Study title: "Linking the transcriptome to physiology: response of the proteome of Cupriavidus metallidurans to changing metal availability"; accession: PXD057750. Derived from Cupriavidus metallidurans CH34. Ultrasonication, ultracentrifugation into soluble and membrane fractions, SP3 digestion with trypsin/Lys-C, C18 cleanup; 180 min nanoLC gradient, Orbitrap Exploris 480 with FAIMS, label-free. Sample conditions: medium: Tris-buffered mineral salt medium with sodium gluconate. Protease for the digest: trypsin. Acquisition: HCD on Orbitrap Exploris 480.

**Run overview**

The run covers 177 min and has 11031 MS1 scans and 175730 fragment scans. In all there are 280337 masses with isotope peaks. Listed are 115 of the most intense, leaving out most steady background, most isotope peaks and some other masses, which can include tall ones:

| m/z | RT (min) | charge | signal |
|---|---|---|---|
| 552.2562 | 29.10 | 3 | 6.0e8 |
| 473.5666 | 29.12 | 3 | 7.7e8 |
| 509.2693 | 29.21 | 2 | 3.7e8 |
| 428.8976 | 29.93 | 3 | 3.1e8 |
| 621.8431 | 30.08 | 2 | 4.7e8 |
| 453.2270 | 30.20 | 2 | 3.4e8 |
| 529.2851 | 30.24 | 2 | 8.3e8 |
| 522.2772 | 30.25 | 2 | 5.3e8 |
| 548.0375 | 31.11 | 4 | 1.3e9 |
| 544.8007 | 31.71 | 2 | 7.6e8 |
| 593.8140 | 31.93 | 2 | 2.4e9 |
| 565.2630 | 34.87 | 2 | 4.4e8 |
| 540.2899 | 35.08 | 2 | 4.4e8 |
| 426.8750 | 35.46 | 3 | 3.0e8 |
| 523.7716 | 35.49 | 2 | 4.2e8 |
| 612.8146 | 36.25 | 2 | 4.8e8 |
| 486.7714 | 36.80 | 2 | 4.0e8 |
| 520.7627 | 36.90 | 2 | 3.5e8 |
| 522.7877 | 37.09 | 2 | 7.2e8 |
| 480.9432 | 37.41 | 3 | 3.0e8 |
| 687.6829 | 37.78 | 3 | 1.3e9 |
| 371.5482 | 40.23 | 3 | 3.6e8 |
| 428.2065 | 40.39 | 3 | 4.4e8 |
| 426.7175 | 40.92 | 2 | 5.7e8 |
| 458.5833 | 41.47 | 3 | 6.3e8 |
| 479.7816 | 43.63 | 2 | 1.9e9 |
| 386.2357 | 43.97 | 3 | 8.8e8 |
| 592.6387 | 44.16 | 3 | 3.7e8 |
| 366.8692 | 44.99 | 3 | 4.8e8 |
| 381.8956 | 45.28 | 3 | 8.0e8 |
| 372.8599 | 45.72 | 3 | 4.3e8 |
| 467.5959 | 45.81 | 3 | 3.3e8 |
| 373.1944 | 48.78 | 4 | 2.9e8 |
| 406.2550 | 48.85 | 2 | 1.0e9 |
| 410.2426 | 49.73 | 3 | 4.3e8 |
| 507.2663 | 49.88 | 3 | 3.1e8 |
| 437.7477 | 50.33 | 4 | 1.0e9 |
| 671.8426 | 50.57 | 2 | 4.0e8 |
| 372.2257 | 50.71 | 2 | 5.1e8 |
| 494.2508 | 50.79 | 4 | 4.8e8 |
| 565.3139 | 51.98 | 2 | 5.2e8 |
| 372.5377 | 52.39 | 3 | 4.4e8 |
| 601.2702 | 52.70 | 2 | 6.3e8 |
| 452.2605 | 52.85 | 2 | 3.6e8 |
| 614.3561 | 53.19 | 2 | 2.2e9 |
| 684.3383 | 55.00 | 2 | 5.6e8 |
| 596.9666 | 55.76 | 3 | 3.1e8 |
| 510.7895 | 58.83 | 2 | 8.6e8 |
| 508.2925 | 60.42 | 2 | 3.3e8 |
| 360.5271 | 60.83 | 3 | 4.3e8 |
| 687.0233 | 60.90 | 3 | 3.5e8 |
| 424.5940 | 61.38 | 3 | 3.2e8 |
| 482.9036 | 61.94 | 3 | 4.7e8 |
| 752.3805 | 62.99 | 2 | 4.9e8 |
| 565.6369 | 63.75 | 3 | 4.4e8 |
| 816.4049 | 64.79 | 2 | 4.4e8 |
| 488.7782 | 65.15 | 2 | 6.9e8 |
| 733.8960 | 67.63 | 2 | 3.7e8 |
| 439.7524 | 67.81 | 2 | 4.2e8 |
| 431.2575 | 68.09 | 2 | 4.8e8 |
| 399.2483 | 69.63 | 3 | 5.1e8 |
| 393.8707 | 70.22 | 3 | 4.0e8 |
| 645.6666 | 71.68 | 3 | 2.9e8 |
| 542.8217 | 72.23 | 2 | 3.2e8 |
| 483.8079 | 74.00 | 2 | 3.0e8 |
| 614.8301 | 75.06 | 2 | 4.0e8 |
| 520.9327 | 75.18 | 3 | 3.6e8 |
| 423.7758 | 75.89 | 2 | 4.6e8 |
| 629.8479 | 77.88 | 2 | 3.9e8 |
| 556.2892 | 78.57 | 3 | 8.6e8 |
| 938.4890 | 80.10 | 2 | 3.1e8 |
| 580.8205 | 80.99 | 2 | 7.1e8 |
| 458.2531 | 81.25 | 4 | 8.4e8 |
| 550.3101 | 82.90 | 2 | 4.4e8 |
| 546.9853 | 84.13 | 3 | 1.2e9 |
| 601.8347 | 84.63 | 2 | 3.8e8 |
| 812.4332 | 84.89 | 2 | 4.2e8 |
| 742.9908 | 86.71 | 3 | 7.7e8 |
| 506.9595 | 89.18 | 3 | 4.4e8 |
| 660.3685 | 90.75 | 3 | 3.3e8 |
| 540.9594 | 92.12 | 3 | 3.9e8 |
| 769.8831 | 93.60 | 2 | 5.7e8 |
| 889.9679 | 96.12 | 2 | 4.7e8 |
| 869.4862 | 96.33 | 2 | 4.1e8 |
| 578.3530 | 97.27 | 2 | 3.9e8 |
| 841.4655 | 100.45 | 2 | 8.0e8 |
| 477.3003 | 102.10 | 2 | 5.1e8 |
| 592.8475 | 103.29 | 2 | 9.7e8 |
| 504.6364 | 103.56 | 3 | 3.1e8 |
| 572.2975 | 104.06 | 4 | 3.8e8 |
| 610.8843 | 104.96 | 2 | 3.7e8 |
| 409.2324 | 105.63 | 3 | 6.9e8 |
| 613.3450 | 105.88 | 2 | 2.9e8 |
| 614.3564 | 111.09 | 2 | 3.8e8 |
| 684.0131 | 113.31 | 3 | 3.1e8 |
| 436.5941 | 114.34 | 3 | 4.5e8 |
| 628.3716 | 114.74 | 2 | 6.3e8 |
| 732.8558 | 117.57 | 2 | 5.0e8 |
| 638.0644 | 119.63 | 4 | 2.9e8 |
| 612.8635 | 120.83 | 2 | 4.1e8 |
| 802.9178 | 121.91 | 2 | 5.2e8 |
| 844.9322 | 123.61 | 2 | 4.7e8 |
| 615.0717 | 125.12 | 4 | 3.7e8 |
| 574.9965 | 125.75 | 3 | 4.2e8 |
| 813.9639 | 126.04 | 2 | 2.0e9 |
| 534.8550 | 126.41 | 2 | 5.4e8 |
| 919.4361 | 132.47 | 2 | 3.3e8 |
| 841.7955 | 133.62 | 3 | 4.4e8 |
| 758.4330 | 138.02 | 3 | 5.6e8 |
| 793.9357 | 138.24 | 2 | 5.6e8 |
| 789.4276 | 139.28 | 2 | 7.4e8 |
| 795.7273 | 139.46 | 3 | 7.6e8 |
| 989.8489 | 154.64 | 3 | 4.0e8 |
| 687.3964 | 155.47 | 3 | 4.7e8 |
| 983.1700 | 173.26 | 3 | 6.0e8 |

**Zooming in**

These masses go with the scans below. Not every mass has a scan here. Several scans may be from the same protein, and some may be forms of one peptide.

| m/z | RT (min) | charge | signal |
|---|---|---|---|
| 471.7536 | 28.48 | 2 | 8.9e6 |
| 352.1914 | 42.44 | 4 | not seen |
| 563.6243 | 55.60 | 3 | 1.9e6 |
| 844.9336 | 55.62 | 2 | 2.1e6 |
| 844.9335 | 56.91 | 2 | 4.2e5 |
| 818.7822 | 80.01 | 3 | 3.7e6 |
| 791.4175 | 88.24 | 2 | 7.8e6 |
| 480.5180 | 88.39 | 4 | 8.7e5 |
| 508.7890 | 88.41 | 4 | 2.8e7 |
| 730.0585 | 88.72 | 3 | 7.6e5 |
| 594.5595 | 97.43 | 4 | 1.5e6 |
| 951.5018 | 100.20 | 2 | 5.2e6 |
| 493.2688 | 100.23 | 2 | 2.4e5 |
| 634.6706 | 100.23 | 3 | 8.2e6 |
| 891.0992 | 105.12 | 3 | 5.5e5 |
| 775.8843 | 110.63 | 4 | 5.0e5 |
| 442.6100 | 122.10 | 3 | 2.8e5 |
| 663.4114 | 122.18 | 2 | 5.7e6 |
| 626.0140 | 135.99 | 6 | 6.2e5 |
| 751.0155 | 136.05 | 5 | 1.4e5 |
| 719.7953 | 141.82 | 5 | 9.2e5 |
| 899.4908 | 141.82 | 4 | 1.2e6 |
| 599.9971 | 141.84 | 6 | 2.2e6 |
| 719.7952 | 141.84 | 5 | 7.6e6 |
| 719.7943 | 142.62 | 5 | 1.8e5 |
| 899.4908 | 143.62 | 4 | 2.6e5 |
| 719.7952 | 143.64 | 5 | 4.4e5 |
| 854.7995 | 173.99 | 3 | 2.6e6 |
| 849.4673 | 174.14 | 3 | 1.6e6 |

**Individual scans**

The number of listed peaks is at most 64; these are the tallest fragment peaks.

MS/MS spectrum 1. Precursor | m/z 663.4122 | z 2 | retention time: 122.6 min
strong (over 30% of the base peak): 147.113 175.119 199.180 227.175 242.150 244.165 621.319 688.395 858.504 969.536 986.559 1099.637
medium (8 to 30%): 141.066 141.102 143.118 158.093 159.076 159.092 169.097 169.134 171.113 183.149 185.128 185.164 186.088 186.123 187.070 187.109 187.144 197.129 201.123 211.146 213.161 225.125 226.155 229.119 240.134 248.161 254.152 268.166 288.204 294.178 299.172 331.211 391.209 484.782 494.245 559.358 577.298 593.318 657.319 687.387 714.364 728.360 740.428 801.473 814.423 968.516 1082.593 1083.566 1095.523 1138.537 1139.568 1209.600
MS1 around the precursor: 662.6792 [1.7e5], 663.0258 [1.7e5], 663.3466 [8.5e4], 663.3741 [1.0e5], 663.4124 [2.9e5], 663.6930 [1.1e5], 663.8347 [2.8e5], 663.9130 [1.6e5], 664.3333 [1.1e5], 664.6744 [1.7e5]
Labelled peaks:
* 175.119 = y1+
* 288.204 = y2+
* 559.358 = y5+
* 688.395 = y6+
* 801.473 = y7+
* 858.504 = y8+
* 986.559 = y9+
* 1099.637 = y10+
* 227.175 = b2+
* 158.093 = y1-NH3+
* 969.536 = y9-NH3+
* 484.782 = y9-H2O++
* 199.180 = a2+
* 299.172 = LQG internal
Rank 1: LILQGIETLGLR, very high, 99%
From: O-acetylhomoserine/O-acetylserine sulfhydrylase (metY, Q1LEF8)

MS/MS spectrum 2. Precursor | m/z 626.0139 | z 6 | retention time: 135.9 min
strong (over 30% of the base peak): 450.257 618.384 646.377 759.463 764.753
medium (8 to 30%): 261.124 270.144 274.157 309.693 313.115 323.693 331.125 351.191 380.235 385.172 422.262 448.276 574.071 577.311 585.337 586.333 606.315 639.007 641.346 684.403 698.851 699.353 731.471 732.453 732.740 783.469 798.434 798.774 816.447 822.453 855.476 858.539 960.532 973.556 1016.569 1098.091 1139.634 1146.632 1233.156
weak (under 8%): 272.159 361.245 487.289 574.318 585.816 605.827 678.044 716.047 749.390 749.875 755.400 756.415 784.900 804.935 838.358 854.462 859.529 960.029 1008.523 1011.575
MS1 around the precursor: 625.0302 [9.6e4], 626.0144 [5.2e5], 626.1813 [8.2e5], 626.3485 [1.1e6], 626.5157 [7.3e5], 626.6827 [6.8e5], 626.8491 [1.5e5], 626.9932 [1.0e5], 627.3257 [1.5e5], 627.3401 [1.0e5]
Labelled peaks:
* 361.245 = y3+
* 448.276 = y4+
* 585.337 = y5+
* 684.403 = y6+
* 783.469 = y7+
* 1011.575 = y9+
* 1139.634 = y11+
* 960.029 = y17++
* 1016.569 = y18++
* 678.044 = y18+++
* 1098.091 = y19++
* 1146.632 = y20++
* 764.753 = y20+++
* 798.434 = y21+++
* 351.191 = b3+
* 450.257 = b4+
* 274.157 = b5++
* 646.377 = b6+
* 323.693 = b6++
* 759.463 = b7+
* 380.235 = b7++
* 858.539 = b8+
* 973.556 = b9+
* 487.289 = b9++
* 585.816 = b11-H2O++
* 422.262 = a4+
* 618.384 = a6+
* 731.471 = a7+
* 261.124 = PY internal
* 270.144 = ATP internal
* 272.159 = TVA internal
* 313.115 = DNT-H2O internal
* 331.125 = DNT internal
* 798.774 = y21+++ M+1
* 960.532 = y17++ M+1
Rank 1: RHGVPVIVDNTVATPYLLRPFEHGADIVVHSLTK, very high, 99%
From: O-acetylhomoserine/O-acetylserine sulfhydrylase (metY, Q1LEF8)

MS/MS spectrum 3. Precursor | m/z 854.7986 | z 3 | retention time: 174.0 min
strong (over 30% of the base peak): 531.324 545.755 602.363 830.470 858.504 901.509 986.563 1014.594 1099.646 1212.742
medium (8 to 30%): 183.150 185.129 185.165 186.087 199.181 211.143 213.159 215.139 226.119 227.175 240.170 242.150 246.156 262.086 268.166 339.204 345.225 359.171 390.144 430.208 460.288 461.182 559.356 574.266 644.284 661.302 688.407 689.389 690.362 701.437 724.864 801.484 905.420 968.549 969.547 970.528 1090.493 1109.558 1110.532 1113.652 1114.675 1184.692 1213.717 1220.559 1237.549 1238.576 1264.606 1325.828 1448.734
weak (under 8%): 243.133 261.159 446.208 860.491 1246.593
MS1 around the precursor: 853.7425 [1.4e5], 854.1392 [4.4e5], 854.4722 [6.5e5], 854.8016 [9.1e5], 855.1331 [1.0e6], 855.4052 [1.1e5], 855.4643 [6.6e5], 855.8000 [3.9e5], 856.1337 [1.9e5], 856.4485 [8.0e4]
Compared with scan 1, the neutral mass is about 1236.56 Da heavier. The peaks in common include that scan's y5+, y6+, y7+, y8+, y9+ and y10+.
Labelled peaks:
* 345.225 = y3+
* 559.356 = y5+
* 688.407 = y6+
* 801.484 = y7+
* 858.504 = y8+
* 986.563 = y9+
* 1099.646 = y10+
* 1212.742 = y11+
* 1325.828 = y12+
* 262.086 = b2+
* 390.144 = b4+
* 461.182 = b5+
* 574.266 = b6+
* 661.302 = b7+
* 905.420 = b9+
* 1090.493 = b11+
* 968.549 = y9-H2O+
* 969.547 = y9-NH3+
* 185.129 = AL internal
* 186.087 = NA internal
* 199.181 = LI-CO internal
* 215.139 = TL internal
* 227.175 = LI internal
* 242.150 = LQ internal
* 243.133 = IE internal
* 261.159 = FL internal
* 359.171 = PFN internal
* 430.208 = PFNA internal
* 690.362 = PFNAFL internal
Rank 1: NM[+15.9949]GAALSPFNAFLILQGIETLGLR, very high, 99%
From: O-acetylhomoserine/O-acetylserine sulfhydrylase (metY, Q1LEF8)

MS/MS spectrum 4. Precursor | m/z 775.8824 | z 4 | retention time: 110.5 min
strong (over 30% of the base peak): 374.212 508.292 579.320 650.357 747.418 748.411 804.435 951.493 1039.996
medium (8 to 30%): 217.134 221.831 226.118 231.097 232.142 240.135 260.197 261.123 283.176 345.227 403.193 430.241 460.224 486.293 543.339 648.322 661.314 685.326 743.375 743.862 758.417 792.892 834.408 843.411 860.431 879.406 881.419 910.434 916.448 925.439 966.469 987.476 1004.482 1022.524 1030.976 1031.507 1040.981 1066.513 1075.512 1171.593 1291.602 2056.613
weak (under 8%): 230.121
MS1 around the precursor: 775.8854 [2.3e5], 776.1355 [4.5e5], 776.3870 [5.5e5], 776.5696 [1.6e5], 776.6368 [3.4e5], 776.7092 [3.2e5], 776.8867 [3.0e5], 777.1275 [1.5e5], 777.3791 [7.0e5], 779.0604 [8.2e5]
Labelled peaks:
* 232.142 = y2+
* 345.227 = y3+
* 508.292 = y4+
* 579.320 = y5+
* 650.357 = y6+
* 747.418 = y7+
* 374.212 = y7++
* 804.435 = y8+
* 951.493 = y9+
* 1022.524 = y10+
* 430.241 = b3+
* 543.339 = b4+
* 758.417 = b6+
* 792.892 = b14++
* 843.411 = b15++
* 1039.996 = b18++
* 1075.512 = b19++
* 834.408 = b15-H2O++
* 916.448 = b16-NH3++
* 966.469 = b17-H2O++
* 1030.976 = b18-H2O++
* 1066.513 = b19-H2O++
* 217.134 = a2+
* 226.118 = GPA internal
* 231.097 = TE internal
* 240.135 = PAA internal
* 283.176 = PK[+57.0215] internal
Rank 1: FPK[+57.0215]LNTPDASYHGVTYTEAFGPAAYIGR, low, 50%; or [+57.0215]-FPKLNTPDASYHGVTYTEAFGPAAYIGR, very low, 25%
From: O-acetylhomoserine/O-acetylserine sulfhydrylase (metY, Q1LEF8), if the peptide is right

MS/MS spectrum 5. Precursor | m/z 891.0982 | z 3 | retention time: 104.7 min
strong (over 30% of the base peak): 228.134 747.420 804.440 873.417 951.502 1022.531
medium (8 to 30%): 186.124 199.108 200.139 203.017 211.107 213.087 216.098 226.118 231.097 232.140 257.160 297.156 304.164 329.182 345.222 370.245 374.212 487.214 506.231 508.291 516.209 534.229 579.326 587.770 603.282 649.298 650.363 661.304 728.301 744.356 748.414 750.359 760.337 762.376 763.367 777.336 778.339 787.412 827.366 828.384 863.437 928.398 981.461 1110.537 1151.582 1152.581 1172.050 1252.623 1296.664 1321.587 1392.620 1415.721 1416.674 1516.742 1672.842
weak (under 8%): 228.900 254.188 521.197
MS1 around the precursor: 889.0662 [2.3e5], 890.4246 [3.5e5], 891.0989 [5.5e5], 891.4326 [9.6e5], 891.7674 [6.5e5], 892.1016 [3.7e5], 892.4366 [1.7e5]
Labelled peaks:
* 232.140 = y2+
* 345.222 = y3+
* 508.291 = y4+
* 579.326 = y5+
* 650.363 = y6+
* 747.420 = y7+
* 374.212 = y7++
* 804.440 = y8+
* 951.502 = y9+
* 1022.531 = y10+
* 1151.582 = y11+
* 1252.623 = y12+
* 1415.721 = y13+
* 1516.742 = y14+
* 1672.842 = y16+
* 1172.050 = y22++
* 228.134 = b2+
* 329.182 = b3+
* 787.412 = y8-NH3+
* 750.359 = y14-NH3++
* 211.107 = b2-NH3+
* 981.461 = b9-H2O+
* 200.139 = a2+
* 199.108 = TP internal
* 213.087 = PD internal
* 216.098 = NT internal
* 226.118 = GPA internal
* 231.097 = TE internal
* 297.156 = GPAA internal
* 1152.581 = y11+ M+1
Rank 1: LNTPDASYHGVTYTEAFGPAAYIGR, very high, 99%
From: O-acetylhomoserine/O-acetylserine sulfhydrylase (metY, Q1LEF8)

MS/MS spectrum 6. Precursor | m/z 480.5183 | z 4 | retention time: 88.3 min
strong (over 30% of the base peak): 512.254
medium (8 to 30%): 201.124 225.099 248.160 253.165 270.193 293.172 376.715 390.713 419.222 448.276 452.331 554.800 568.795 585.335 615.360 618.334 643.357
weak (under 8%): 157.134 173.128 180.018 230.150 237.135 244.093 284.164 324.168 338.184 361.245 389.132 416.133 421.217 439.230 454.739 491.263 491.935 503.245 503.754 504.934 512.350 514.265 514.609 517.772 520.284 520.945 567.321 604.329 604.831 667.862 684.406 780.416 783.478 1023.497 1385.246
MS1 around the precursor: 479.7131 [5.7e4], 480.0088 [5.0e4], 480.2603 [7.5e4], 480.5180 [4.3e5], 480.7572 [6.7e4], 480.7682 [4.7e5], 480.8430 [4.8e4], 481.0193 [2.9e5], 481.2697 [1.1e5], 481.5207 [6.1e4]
Against scan 2, this peptide measures about 1832.00 Da lighter. Recurring here: scan 2's y3+, y4+, y5+, y6+ and y7+.
Labelled peaks:
* 248.160 = y2+
* 361.245 = y3+
* 448.276 = y4+
* 585.335 = y5+
* 293.172 = y5++
* 684.406 = y6+
* 783.478 = y7+
* 270.193 = b2+
* 643.357 = b5+
* 780.416 = b6+
* 390.713 = b6++
* 419.222 = b7++
* 454.739 = b8++
* 1023.497 = b9+
* 512.254 = b9++
* 568.795 = b10++
* 618.334 = b11++
* 667.862 = b12++
* 491.263 = b13+++
* 520.284 = b14+++
* 230.150 = y2-H2O+
* 567.321 = y5-H2O+
* 284.164 = y5-H2O++
* 253.165 = b2-NH3+
* 503.245 = b9-H2O++
* 615.360 = a5+
* 173.128 = SL-CO internal
* 201.124 = SL internal
* 225.099 = HS internal
* 237.135 = VH internal
* 244.093 = GAD internal
* 324.168 = VHS internal
* 338.184 = HSL internal
* 439.230 = HSLT internal
Rank 1: LRPFEHGADIVVHSLTK, very high, 99%
From: O-acetylhomoserine/O-acetylserine sulfhydrylase (metY, Q1LEF8)

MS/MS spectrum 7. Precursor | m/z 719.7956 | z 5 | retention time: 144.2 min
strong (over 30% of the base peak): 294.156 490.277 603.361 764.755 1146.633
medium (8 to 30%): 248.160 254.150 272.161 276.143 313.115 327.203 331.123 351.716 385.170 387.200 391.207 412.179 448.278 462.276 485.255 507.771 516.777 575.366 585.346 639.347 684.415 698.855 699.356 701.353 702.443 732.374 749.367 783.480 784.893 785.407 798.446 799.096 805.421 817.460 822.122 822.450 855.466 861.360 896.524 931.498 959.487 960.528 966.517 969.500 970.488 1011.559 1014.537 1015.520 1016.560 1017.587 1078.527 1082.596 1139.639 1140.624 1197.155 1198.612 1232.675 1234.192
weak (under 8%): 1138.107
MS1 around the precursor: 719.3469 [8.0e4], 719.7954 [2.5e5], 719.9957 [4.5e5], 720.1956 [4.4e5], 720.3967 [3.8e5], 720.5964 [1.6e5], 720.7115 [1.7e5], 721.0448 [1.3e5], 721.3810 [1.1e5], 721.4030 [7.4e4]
Relative to scan 2, this peptide measures about 156.10 Da lighter. Shared peaks include scan 2's y5+, y6+, y7+, y11+, y18++, y20++, y20+++ and y21+++. Moved by the same mass: that scan's b4+ to 294.156 (b3+ here), b6+ to 490.277 (b5+ here), b7+ to 603.361 (b6+ here), b8+ to 702.443 (b7+ here), b9+ to 817.460 (b8+ here).
Labelled peaks:
* 248.160 = y2+
* 448.278 = y4+
* 585.346 = y5+
* 684.415 = y6+
* 783.480 = y7+
* 1139.639 = y11+
* 1016.560 = y18++
* 1146.633 = y20++
* 764.755 = y20+++
* 1197.155 = y21++
* 798.446 = y21+++
* 1232.675 = y22++
* 822.122 = y22+++
* 294.156 = b3+
* 391.207 = b4+
* 490.277 = b5+
* 603.361 = b6+
* 702.443 = b7+
* 351.716 = b7++
* 817.460 = b8+
* 931.498 = b9+
* 516.777 = b10++
* 1138.107 = y20-NH3++
* 276.143 = b3-H2O+
* 1014.537 = b10-H2O+
* 1015.520 = b10-NH3+
* 507.771 = b10-H2O++
* 575.366 = a6+
* 254.150 = GVP internal
* 272.161 = TVA internal
* 313.115 = DNT-H2O internal
* 331.123 = DNT internal
* 822.450 = y22+++ M+1
Rank 1: HGVPVIVDNTVATPYLLRPFEHGADIVVHSLTK, very high, 99%
From: O-acetylhomoserine/O-acetylserine sulfhydrylase (metY, Q1LEF8)

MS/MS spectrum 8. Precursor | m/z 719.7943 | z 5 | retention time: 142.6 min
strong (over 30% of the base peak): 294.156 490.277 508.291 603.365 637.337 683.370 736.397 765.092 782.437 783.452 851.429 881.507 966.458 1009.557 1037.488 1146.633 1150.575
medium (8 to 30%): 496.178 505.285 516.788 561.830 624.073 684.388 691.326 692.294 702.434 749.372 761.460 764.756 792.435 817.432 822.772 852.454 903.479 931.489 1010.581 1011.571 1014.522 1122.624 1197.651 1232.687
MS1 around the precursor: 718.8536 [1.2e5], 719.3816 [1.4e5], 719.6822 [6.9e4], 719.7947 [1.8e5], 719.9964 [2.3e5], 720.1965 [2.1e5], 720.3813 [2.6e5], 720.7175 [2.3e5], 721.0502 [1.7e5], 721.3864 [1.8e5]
The same precursor as scan 7, but 2 min earlier. Recurring here: that scan's b3+, b5+, b6+, b7+, b9+, y20++, y20+++ and y22++.
Labelled peaks:
* 1011.571 = y9+
* 903.479 = y16++
* 1146.633 = y20++
* 764.756 = y20+++
* 1232.687 = y22++
* 294.156 = b3+
* 490.277 = b5+
* 603.365 = b6+
* 702.434 = b7+
* 931.489 = b9+
* 1122.624 = y11-NH3+
* 1014.522 = b10-H2O+
* 765.092 = y20+++ M+1
Rank 1: HGVPVIVDNTVATPYLLRPFEHGADIVVHSLTK, high, 90%
From: O-acetylhomoserine/O-acetylserine sulfhydrylase (metY, Q1LEF8)

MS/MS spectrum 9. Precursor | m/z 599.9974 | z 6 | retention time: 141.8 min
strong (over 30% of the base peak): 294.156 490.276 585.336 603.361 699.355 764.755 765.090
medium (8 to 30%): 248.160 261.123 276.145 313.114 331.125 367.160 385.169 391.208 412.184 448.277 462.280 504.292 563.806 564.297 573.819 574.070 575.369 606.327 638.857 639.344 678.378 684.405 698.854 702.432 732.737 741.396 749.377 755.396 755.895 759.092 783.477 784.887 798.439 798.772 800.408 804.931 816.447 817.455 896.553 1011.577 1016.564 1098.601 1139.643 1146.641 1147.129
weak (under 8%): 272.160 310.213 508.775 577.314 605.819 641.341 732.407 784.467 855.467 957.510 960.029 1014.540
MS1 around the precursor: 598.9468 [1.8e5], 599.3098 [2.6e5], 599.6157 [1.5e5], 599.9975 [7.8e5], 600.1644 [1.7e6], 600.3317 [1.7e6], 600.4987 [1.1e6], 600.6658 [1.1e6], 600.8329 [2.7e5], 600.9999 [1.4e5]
The same neutral mass as scan 7, in a different charge state, but 2 min earlier. The peaks in common include that scan's y5+, y6+, y7+, y11+, y18++, y20++, y20+++ and y21+++.
Labelled peaks:
* 248.160 = y2+
* 448.277 = y4+
* 585.336 = y5+
* 684.405 = y6+
* 783.477 = y7+
* 896.553 = y8+
* 1011.577 = y9+
* 1139.643 = y11+
* 638.857 = y12++
* 960.029 = y17++
* 1016.564 = y18++
* 732.407 = y19+++
* 1146.641 = y20++
* 764.755 = y20+++
* 798.439 = y21+++
* 294.156 = b3+
* 391.208 = b4+
* 490.276 = b5+
* 603.361 = b6+
* 702.432 = b7+
* 817.455 = b8+
* 276.145 = b3-H2O+
* 1014.540 = b10-H2O+
* 462.280 = a5+
* 575.369 = a6+
* 261.123 = PY internal
* 272.160 = TVA internal
* 310.213 = PVI internal
* 313.114 = DNT-H2O internal
* 331.125 = DNT internal
* 732.737 = y19+++ M+1
* 765.090 = y20+++ M+1
* 798.772 = y21+++ M+1
Rank 1: HGVPVIVDNTVATPYLLRPFEHGADIVVHSLTK, very high, 99%
From: O-acetylhomoserine/O-acetylserine sulfhydrylase (metY, Q1LEF8)

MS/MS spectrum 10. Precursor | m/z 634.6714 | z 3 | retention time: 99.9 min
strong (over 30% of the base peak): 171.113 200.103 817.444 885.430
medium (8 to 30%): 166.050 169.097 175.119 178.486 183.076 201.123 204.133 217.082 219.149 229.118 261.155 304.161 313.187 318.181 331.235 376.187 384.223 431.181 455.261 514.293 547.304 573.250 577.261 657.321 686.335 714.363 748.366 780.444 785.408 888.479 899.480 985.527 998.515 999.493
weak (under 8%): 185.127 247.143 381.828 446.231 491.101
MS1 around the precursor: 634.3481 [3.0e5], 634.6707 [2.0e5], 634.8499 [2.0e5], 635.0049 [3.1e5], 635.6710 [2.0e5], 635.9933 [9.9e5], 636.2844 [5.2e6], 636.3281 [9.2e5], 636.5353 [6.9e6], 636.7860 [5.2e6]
Labelled peaks:
* 331.235 = y3+
* 547.304 = y5+
* 817.444 = y8+
* 888.479 = y9+
* 985.527 = y10+
* 171.113 = b2+
* 318.181 = b3+
* 201.123 = y2-NH3+
* 785.408 = b8-H2O+
* 899.480 = b9-H2O+
* 376.187 = FVE internal
Rank 1: AVFVESIGNPAGNVTDIAK, high, 90%
From: O-acetylhomoserine/O-acetylserine sulfhydrylase (metY, Q1LEF8)

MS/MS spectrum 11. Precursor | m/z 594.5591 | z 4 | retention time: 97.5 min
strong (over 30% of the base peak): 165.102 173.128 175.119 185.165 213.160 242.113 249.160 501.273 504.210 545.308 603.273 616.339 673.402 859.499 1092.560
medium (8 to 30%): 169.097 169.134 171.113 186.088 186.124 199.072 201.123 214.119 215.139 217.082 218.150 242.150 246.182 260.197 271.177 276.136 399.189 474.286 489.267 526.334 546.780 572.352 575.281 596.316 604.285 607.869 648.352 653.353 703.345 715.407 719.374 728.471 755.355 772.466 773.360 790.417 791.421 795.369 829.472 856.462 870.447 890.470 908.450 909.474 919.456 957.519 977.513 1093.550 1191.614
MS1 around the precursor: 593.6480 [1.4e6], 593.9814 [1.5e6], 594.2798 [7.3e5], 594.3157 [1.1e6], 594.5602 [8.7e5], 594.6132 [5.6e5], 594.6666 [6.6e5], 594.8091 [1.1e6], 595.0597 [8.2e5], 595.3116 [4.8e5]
Labelled peaks:
* 218.150 = y2+
* 501.273 = y4+
* 648.352 = y5+
* 977.513 = y8+
* 489.267 = y8++
* 1092.560 = y9+
* 546.780 = y9++
* 1191.614 = y10+
* 596.316 = y10++
* 773.360 = b8+
* 201.123 = y2-NH3+
* 755.355 = b8-H2O+
* 249.160 = a2+
* 186.088 = GGA internal
* 242.150 = GAI internal
Rank 1: YLGGHGTSIGGAIVDSGK[+57.0215]FPWAK, low, 40%
From: O-acetylhomoserine/O-acetylserine sulfhydrylase (metY, Q1LEF8), if the peptide is right

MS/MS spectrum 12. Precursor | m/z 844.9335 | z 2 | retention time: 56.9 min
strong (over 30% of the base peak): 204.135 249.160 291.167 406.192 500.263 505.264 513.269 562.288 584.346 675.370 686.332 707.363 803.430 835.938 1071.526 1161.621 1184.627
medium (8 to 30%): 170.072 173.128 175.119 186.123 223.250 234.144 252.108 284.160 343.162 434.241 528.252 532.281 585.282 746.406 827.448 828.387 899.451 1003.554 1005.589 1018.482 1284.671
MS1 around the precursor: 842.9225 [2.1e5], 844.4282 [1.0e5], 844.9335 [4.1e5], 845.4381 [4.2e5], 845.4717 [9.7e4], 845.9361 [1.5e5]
Labelled peaks:
* 204.135 = y2+
* 291.167 = y3+
* 406.192 = y4+
* 505.264 = y5+
* 746.406 = y8+
* 803.430 = y9+
* 1003.554 = y11+
* 1161.621 = y13+
* 528.252 = b5+
* 585.282 = b6+
* 686.332 = b7+
* 1071.526 = b12+
* 1184.627 = b13+
* 186.123 = y2-H2O+
* 249.160 = a2+
* 500.263 = a5+
* 835.938 = precursor-H2O++
* 252.108 = GGH internal
Rank 1: YLGGHGTSIGGAIVDSGK, very high, 99%
From: O-acetylhomoserine/O-acetylserine sulfhydrylase (metY, Q1LEF8)

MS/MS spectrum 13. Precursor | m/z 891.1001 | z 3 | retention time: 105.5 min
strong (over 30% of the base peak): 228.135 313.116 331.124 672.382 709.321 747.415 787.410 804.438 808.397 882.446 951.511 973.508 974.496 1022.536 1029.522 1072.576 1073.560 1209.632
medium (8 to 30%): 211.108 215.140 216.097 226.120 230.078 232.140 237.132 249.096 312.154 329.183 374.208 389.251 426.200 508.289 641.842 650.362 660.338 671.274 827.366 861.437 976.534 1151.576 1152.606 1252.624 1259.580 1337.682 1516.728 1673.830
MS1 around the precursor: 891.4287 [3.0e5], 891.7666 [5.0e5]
Same precursor as scan 5. Shared peaks include scan 5's y7+, y7++, y8+, y9+, y10+, y11+, y12+ and y14+.
Labelled peaks:
* 232.140 = y2+
* 508.289 = y4+
* 650.362 = y6+
* 747.415 = y7+
* 374.208 = y7++
* 804.438 = y8+
* 951.511 = y9+
* 1022.536 = y10+
* 1151.576 = y11+
* 1252.624 = y12+
* 1516.728 = y14+
* 808.397 = y15++
* 228.135 = b2+
* 329.183 = b3+
* 787.410 = y8-NH3+
* 211.108 = b2-NH3+
* 312.154 = b3-NH3+
* 226.120 = GPA internal
* 671.274 = PDASYH internal
Rank 1: LNTPDASYHGVTYTEAFGPAAYIGR, very high, 99%
From: O-acetylhomoserine/O-acetylserine sulfhydrylase (metY, Q1LEF8)

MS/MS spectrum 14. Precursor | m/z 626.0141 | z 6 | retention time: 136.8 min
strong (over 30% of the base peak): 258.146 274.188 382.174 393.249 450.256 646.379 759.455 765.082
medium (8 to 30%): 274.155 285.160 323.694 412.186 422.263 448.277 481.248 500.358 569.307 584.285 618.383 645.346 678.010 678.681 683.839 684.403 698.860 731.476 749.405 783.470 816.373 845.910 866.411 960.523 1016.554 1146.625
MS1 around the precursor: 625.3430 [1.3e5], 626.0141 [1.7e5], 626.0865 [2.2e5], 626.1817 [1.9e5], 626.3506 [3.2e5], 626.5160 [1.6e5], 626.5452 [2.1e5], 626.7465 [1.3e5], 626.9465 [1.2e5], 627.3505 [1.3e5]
Same precursor as scan 2. Recurring here: scan 2's b6+, b6++, b7+, y4+, y6+, y7+, y18++ and y20++.
Labelled peaks:
* 448.277 = y4+
* 684.403 = y6+
* 783.470 = y7+
* 1016.554 = y18++
* 1146.625 = y20++
* 450.256 = b4+
* 274.155 = b5++
* 646.379 = b6+
* 323.694 = b6++
* 759.455 = b7+
* 422.263 = a4+
* 618.383 = a6+
Rank 1: RHGVPVIVDNTVATPYLLRPFEHGADIVVHSLTK, high, 90%
From: O-acetylhomoserine/O-acetylserine sulfhydrylase (metY, Q1LEF8)

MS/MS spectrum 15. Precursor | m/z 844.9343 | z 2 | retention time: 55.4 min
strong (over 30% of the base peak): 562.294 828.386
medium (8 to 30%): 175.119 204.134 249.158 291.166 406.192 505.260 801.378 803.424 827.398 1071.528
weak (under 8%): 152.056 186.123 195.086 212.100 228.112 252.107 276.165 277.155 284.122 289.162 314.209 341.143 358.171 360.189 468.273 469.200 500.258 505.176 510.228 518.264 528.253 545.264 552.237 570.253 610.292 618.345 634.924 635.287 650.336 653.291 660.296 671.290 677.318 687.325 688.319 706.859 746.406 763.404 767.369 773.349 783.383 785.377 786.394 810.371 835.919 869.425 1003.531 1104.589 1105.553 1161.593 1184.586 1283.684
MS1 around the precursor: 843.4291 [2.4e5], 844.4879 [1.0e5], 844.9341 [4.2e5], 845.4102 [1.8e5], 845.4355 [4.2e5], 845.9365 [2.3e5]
The same precursor as scan 12, but 2 min earlier. Shared peaks include that scan's b5+, b12+, y2+, y3+, y4+, y5+, y8+ and y9+.
Labelled peaks:
* 204.134 = y2+
* 291.166 = y3+
* 406.192 = y4+
* 505.260 = y5+
* 618.345 = y6+
* 746.406 = y8+
* 803.424 = y9+
* 1003.531 = y11+
* 1104.589 = y12+
* 1161.593 = y13+
* 706.859 = y16++
* 763.404 = y17++
* 277.155 = b2+
* 528.253 = b5+
* 773.349 = b8+
* 1071.528 = b12+
* 1184.586 = b13+
* 1283.684 = b14+
* 186.123 = y2-H2O+
* 786.394 = y9-NH3+
* 249.158 = a2+
* 500.258 = a5+
* 835.919 = precursor-H2O++
* 252.107 = GGH internal
Rank 1: YLGGHGTSIGGAIVDSGK, very high, 99%
From: O-acetylhomoserine/O-acetylserine sulfhydrylase (metY, Q1LEF8)

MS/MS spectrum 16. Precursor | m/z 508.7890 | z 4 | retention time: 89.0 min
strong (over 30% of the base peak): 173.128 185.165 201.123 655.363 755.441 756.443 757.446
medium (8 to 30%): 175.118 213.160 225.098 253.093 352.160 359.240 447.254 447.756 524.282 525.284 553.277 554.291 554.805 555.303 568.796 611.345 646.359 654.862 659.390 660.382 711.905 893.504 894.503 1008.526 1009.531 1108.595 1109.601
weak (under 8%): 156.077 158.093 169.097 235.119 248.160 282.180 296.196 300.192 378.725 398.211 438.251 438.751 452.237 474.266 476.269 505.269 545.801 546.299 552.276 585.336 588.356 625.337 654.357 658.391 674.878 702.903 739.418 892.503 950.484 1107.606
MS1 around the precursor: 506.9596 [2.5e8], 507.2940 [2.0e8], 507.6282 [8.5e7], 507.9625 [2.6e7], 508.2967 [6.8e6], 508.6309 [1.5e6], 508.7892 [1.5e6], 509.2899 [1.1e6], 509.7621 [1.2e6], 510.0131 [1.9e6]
Against scan 6, this peptide measures about 113.08 Da heavier. The two peak together, so the shorter may have broken off the longer in the ion source. The peaks in common include that scan's y2+ and y5+. Shifted by that mass, divided by the ion's charge: that scan's b5+ to 756.443 (b6+ here), b6+ to 893.504 (b7+ here), b6++ to 447.254 (b7++ here), b9++ to 568.796 (b10++ here), b10++ to 625.337 (b11++ here).
Labelled peaks:
* 248.160 = y2+
* 585.336 = y5+
* 756.443 = b6+
* 378.725 = b6++
* 893.504 = b7+
* 447.254 = b7++
* 568.796 = b10++
* 625.337 = b11++
* 674.878 = b12++
* 739.418 = b6-NH3+
* 438.251 = b7-H2O++
* 438.751 = b7-H2O++ M+1
Rank 1: LLRPFEHGADIVVHSLTK, moderate, 80%
From: O-acetylhomoserine/O-acetylserine sulfhydrylase (metY, Q1LEF8), if the peptide is right

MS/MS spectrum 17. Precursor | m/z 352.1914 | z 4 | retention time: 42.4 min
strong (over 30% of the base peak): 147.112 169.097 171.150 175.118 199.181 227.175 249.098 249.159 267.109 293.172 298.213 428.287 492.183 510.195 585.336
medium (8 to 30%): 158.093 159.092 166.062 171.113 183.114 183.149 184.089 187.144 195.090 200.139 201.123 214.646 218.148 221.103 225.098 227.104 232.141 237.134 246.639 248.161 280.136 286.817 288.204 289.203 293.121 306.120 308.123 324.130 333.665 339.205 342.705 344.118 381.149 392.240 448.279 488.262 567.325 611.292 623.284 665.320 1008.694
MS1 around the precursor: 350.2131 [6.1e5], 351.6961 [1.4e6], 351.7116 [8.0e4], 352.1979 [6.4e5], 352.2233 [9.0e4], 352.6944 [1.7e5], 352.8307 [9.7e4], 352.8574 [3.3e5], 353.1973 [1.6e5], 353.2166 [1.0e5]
Against scan 6, the neutral mass is about 513.31 Da lighter. Recurring here: that scan's y2+, y4+, y5+ and y5++. Shifted by that mass: that scan's b6+ to 267.109 (b2+ here), b9+ to 510.195 (b5+ here).
Labelled peaks:
* 147.112 = y1+
* 248.161 = y2+
* 448.279 = y4+
* 585.336 = y5+
* 293.172 = y5++
* 342.705 = y6++
* 392.240 = y7++
* 267.109 = b2+
* 324.130 = b3+
* 510.195 = b5+
* 623.284 = b6+
* 567.325 = y5-H2O+
* 249.098 = b2-H2O+
* 306.120 = b3-H2O+
* 492.183 = b5-H2O+
* 381.149 = HGAD internal
Rank 1: EHGADIVVHSLTK, very high, 99%
From: O-acetylhomoserine/O-acetylserine sulfhydrylase (metY, Q1LEF8)

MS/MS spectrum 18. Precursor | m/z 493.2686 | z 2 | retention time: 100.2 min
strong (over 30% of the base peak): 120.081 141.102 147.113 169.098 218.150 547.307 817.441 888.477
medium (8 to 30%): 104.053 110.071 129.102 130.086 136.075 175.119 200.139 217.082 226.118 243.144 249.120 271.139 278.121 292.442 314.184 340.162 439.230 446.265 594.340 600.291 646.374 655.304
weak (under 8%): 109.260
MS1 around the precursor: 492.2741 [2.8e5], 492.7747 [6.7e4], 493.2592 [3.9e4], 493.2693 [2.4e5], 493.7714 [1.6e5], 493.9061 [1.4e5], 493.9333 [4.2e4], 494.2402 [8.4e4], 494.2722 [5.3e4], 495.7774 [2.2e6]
Relative to scan 10, the neutral mass is about 916.47 Da lighter. The two peak together, so the shorter may have broken off the longer in the ion source. The peaks in common include that scan's y5+, y8+ and y9+.
Labelled peaks:
* 147.113 = y1+
* 218.150 = y2+
* 446.265 = y4+
* 547.307 = y5+
* 646.374 = y6+
* 817.441 = y8+
* 888.477 = y9+
* 169.098 = b2+
* 226.118 = b3+
* 340.162 = b4+
* 439.230 = b5+
* 655.304 = b7+
* 129.102 = y1-H2O+
* 130.086 = y1-NH3+
* 200.139 = y2-H2O+
* 141.102 = a2+
* 217.082 = TD internal
* 271.139 = GNV internal
Rank 1: PAGNVTDIAK, very high, 99%
From: O-acetylhomoserine/O-acetylserine sulfhydrylase (metY, Q1LEF8)

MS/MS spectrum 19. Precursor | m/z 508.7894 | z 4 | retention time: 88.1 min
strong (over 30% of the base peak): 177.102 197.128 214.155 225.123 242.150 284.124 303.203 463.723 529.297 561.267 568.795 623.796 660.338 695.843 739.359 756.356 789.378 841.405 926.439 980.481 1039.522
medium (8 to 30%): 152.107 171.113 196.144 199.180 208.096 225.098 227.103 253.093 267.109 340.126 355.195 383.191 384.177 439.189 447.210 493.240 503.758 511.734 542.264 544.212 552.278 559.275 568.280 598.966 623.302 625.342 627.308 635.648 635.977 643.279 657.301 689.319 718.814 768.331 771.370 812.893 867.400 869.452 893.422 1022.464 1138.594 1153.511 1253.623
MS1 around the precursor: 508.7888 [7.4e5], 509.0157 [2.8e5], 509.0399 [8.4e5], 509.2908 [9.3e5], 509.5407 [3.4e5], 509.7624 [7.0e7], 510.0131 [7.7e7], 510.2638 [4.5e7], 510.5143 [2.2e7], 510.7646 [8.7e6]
Labelled peaks: -
Rank 1: none found

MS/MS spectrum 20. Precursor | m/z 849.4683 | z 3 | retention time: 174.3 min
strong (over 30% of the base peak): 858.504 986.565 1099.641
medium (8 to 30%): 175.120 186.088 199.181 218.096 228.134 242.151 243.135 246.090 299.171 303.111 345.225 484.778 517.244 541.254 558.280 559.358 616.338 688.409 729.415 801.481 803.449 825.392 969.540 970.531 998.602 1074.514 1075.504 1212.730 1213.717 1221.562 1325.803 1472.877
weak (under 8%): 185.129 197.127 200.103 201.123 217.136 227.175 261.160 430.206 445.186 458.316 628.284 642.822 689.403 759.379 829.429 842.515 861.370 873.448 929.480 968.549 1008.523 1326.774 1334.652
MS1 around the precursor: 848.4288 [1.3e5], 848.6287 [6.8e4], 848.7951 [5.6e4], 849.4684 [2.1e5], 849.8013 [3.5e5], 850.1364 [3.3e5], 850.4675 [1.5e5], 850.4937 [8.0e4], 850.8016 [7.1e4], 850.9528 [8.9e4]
Relative to scan 3, this peptide measures about 15.99 Da lighter. The peaks in common include scan 3's y5+, y6+, y7+, y8+, y9+, y10+, y11+ and y12+. Moved by the same mass: scan 3's b2+ to 246.090, b5+ to 445.186, b6+ to 558.280, b11+ to 1074.514.
Labelled peaks:
* 175.120 = y1+
* 345.225 = y3+
* 458.316 = y4+
* 559.358 = y5+
* 688.409 = y6+
* 801.481 = y7+
* 858.504 = y8+
* 986.565 = y9+
* 1099.641 = y10+
* 1212.730 = y11+
* 1325.803 = y12+
* 1472.877 = y13+
* 246.090 = b2+
* 303.111 = b3+
* 445.186 = b5+
* 558.280 = b6+
* 1074.514 = b11+
* 1221.562 = b12+
* 1334.652 = b13+
* 968.549 = y9-H2O+
* 969.540 = y9-NH3+
* 484.778 = y9-H2O++
* 541.254 = b6-NH3+
* 628.284 = b7-NH3+
* 218.096 = a2+
* 185.129 = AL internal
* 186.088 = NA internal
* 199.181 = LI-CO internal
* 200.103 = GAA internal
* 201.123 = LS internal
* 227.175 = LI internal
* 242.151 = LQ internal
* 243.135 = IE internal
* 261.160 = FL internal
* 299.171 = LQG internal
* 430.206 = PFNA internal
Rank 1: NMGAALSPFNAFLILQGIETLGLR, very high, 99%
From: O-acetylhomoserine/O-acetylserine sulfhydrylase (metY, Q1LEF8)

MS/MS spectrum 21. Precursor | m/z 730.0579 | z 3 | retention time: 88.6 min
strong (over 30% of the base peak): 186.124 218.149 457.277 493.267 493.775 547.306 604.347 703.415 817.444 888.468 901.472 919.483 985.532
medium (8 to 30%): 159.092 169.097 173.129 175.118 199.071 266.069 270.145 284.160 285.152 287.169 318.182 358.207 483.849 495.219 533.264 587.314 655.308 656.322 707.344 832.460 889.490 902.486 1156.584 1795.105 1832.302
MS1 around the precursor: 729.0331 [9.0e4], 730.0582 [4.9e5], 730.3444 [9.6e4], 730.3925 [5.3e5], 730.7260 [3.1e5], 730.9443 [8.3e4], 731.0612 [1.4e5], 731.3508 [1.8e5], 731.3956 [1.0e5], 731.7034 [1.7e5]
Labelled peaks:
* 218.149 = y2+
* 547.306 = y5+
* 817.444 = y8+
* 888.468 = y9+
* 985.532 = y10+
* 493.267 = y10++
* 1156.584 = y12+
* 287.169 = b2+
* 358.207 = b3+
* 457.277 = b4+
* 604.347 = b5+
* 703.415 = b6+
* 832.460 = b7+
* 919.483 = b8+
* 270.145 = b2-NH3+
* 587.314 = b5-NH3+
* 901.472 = b8-H2O+
* 169.097 = PA internal
* 285.152 = IGN internal
* 318.182 = AVF internal
Rank 1: [+57.0215]-TKAVFVESIGNPAGNVTDIAK, low, 40%; or TK[+57.0215]AVFVESIGNPAGNVTDIAK, very low, 35%
From: O-acetylhomoserine/O-acetylserine sulfhydrylase (metY, Q1LEF8), if the peptide is right

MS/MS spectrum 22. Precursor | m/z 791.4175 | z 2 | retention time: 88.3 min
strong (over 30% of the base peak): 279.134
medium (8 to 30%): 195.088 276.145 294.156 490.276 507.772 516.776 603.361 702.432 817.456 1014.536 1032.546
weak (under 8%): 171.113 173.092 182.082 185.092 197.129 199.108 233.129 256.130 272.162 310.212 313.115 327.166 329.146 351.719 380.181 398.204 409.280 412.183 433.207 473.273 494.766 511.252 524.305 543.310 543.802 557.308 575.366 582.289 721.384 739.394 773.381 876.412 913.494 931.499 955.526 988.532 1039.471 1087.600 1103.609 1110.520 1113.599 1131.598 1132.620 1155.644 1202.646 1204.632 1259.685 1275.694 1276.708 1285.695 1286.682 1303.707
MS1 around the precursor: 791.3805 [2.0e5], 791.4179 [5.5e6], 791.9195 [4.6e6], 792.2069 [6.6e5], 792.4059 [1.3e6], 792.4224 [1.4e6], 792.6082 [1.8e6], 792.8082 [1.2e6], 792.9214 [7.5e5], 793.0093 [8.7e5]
Against scan 8, the neutral mass is about 2013.11 Da lighter. Recurring here: scan 8's b3+, b5+, b6+, b7+ and b9+.
Labelled peaks:
* 182.082 = y1+
* 279.134 = y2+
* 380.181 = y3+
* 195.088 = b2+
* 294.156 = b3+
* 490.276 = b5+
* 603.361 = b6+
* 702.432 = b7+
* 351.719 = b7++
* 817.456 = b8+
* 931.499 = b9+
* 1032.546 = b10+
* 516.776 = b10++
* 1202.646 = b12+
* 1303.707 = b13+
* 433.207 = y4-H2O+
* 276.145 = b3-H2O+
* 913.494 = b9-H2O+
* 1014.536 = b10-H2O+
* 507.772 = b10-H2O++
* 1113.599 = b11-H2O+
* 557.308 = b11-H2O++
* 1285.695 = b13-H2O+
* 1286.682 = b13-NH3+
* 575.366 = a6+
* 171.113 = VA internal
* 173.092 = AT internal
* 197.129 = VP internal
* 199.108 = TP internal
* 272.162 = TVA internal
* 310.212 = PVI internal
* 329.146 = VDN internal
* 409.280 = VPVI internal
* 524.305 = PVIVD internal
Rank 1: HGVPVIVDNTVATPY, very high, 99%
From: O-acetylhomoserine/O-acetylserine sulfhydrylase (metY, Q1LEF8)

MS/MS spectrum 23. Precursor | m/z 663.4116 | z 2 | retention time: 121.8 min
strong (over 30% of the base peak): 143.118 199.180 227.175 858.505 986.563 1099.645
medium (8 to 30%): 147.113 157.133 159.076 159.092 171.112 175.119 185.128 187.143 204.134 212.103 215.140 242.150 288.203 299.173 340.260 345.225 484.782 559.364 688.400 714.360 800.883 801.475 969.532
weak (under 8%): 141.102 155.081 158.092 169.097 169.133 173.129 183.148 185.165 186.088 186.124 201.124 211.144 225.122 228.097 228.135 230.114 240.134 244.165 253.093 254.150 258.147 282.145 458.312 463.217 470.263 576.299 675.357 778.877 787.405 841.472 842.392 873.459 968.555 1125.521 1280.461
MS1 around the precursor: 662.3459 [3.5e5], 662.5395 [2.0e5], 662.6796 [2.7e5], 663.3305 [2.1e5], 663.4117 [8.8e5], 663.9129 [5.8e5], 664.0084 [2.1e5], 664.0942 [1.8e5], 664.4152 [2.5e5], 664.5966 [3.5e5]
Same precursor as scan 1. The peaks in common include scan 1's b2+, y1+, y2+, y6+, y8+, y9+ and y10+.
Labelled peaks:
* 175.119 = y1+
* 288.203 = y2+
* 345.225 = y3+
* 458.312 = y4+
* 688.400 = y6+
* 858.505 = y8+
* 986.563 = y9+
* 1099.645 = y10+
* 227.175 = b2+
* 340.260 = b3+
* 158.092 = y1-NH3+
* 841.472 = y8-NH3+
* 968.555 = y9-H2O+
* 969.532 = y9-NH3+
* 484.782 = y9-H2O++
* 199.180 = a2+
* 143.118 = GI-CO internal
* 171.112 = GI internal
* 186.088 = QG internal
* 187.143 = TL-CO internal
* 215.140 = TL internal
* 242.150 = LQ internal
* 299.173 = LQG internal
Rank 1: LILQGIETLGLR, very high, 99%
From: O-acetylhomoserine/O-acetylserine sulfhydrylase (metY, Q1LEF8)

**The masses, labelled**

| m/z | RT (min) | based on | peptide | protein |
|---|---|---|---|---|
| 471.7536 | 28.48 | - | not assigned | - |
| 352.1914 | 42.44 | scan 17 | EHGADIVVHSLTK | metY |
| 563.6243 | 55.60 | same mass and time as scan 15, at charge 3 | YLGGHGTSIGGAIVDSGK | metY |
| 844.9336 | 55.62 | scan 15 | YLGGHGTSIGGAIVDSGK | metY |
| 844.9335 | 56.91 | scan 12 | YLGGHGTSIGGAIVDSGK | metY |
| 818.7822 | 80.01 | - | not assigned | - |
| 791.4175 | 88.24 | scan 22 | HGVPVIVDNTVATPY | metY |
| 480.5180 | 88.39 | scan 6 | LRPFEHGADIVVHSLTK | metY |
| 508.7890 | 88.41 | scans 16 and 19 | LLRPFEHGADIVVHSLTK (uncertain) | metY, if the peptide is right |
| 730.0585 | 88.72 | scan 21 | [+57.0215]-TKAVFVESIGNPAGNVTDIAK (only a guess) | metY, if the peptide is right |
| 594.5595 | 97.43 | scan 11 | YLGGHGTSIGGAIVDSGK[+57.0215]FPWAK (only a guess) | metY, if the peptide is right |
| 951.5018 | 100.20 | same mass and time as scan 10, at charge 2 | AVFVESIGNPAGNVTDIAK | metY |
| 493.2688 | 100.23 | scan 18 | PAGNVTDIAK | metY |
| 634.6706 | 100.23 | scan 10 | AVFVESIGNPAGNVTDIAK | metY |
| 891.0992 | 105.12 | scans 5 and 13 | LNTPDASYHGVTYTEAFGPAAYIGR | metY |
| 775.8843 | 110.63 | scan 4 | FPK[+57.0215]LNTPDASYHGVTYTEAFGPAAYIGR (only a guess) | metY, if the peptide is right |
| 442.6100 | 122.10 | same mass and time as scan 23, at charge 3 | LILQGIETLGLR | metY |
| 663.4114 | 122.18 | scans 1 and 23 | LILQGIETLGLR | metY |
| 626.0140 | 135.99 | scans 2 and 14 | RHGVPVIVDNTVATPYLLRPFEHGADIVVHSLTK | metY |
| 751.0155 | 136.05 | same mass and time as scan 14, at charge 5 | RHGVPVIVDNTVATPYLLRPFEHGADIVVHSLTK | metY |
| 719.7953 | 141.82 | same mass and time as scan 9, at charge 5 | HGVPVIVDNTVATPYLLRPFEHGADIVVHSLTK | metY |
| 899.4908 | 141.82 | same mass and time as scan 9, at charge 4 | HGVPVIVDNTVATPYLLRPFEHGADIVVHSLTK | metY |
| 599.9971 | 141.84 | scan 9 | HGVPVIVDNTVATPYLLRPFEHGADIVVHSLTK | metY |
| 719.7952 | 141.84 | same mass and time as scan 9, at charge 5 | HGVPVIVDNTVATPYLLRPFEHGADIVVHSLTK | metY |
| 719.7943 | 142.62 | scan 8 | HGVPVIVDNTVATPYLLRPFEHGADIVVHSLTK | metY |
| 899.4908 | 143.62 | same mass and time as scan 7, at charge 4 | HGVPVIVDNTVATPYLLRPFEHGADIVVHSLTK | metY |
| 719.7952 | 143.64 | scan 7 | HGVPVIVDNTVATPYLLRPFEHGADIVVHSLTK | metY |
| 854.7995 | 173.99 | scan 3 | NM[+15.9949]GAALSPFNAFLILQGIETLGLR | metY |
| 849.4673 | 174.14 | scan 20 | NMGAALSPFNAFLILQGIETLGLR | metY |

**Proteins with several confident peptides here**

- Scans 1, 2, 3, 5, 6, 7, 8, 9, 10, 12, 13, 14, 15, 17, 18, 20, 22 and 23: 11 peptides of O-acetylhomoserine/O-acetylserine sulfhydrylase (metY, Q1LEF8). These scans cover residues 150-168, 175-226, 239-263 and 271-294 of its 431 residues. Scans 4, 11, 16 and 21 may belong here too.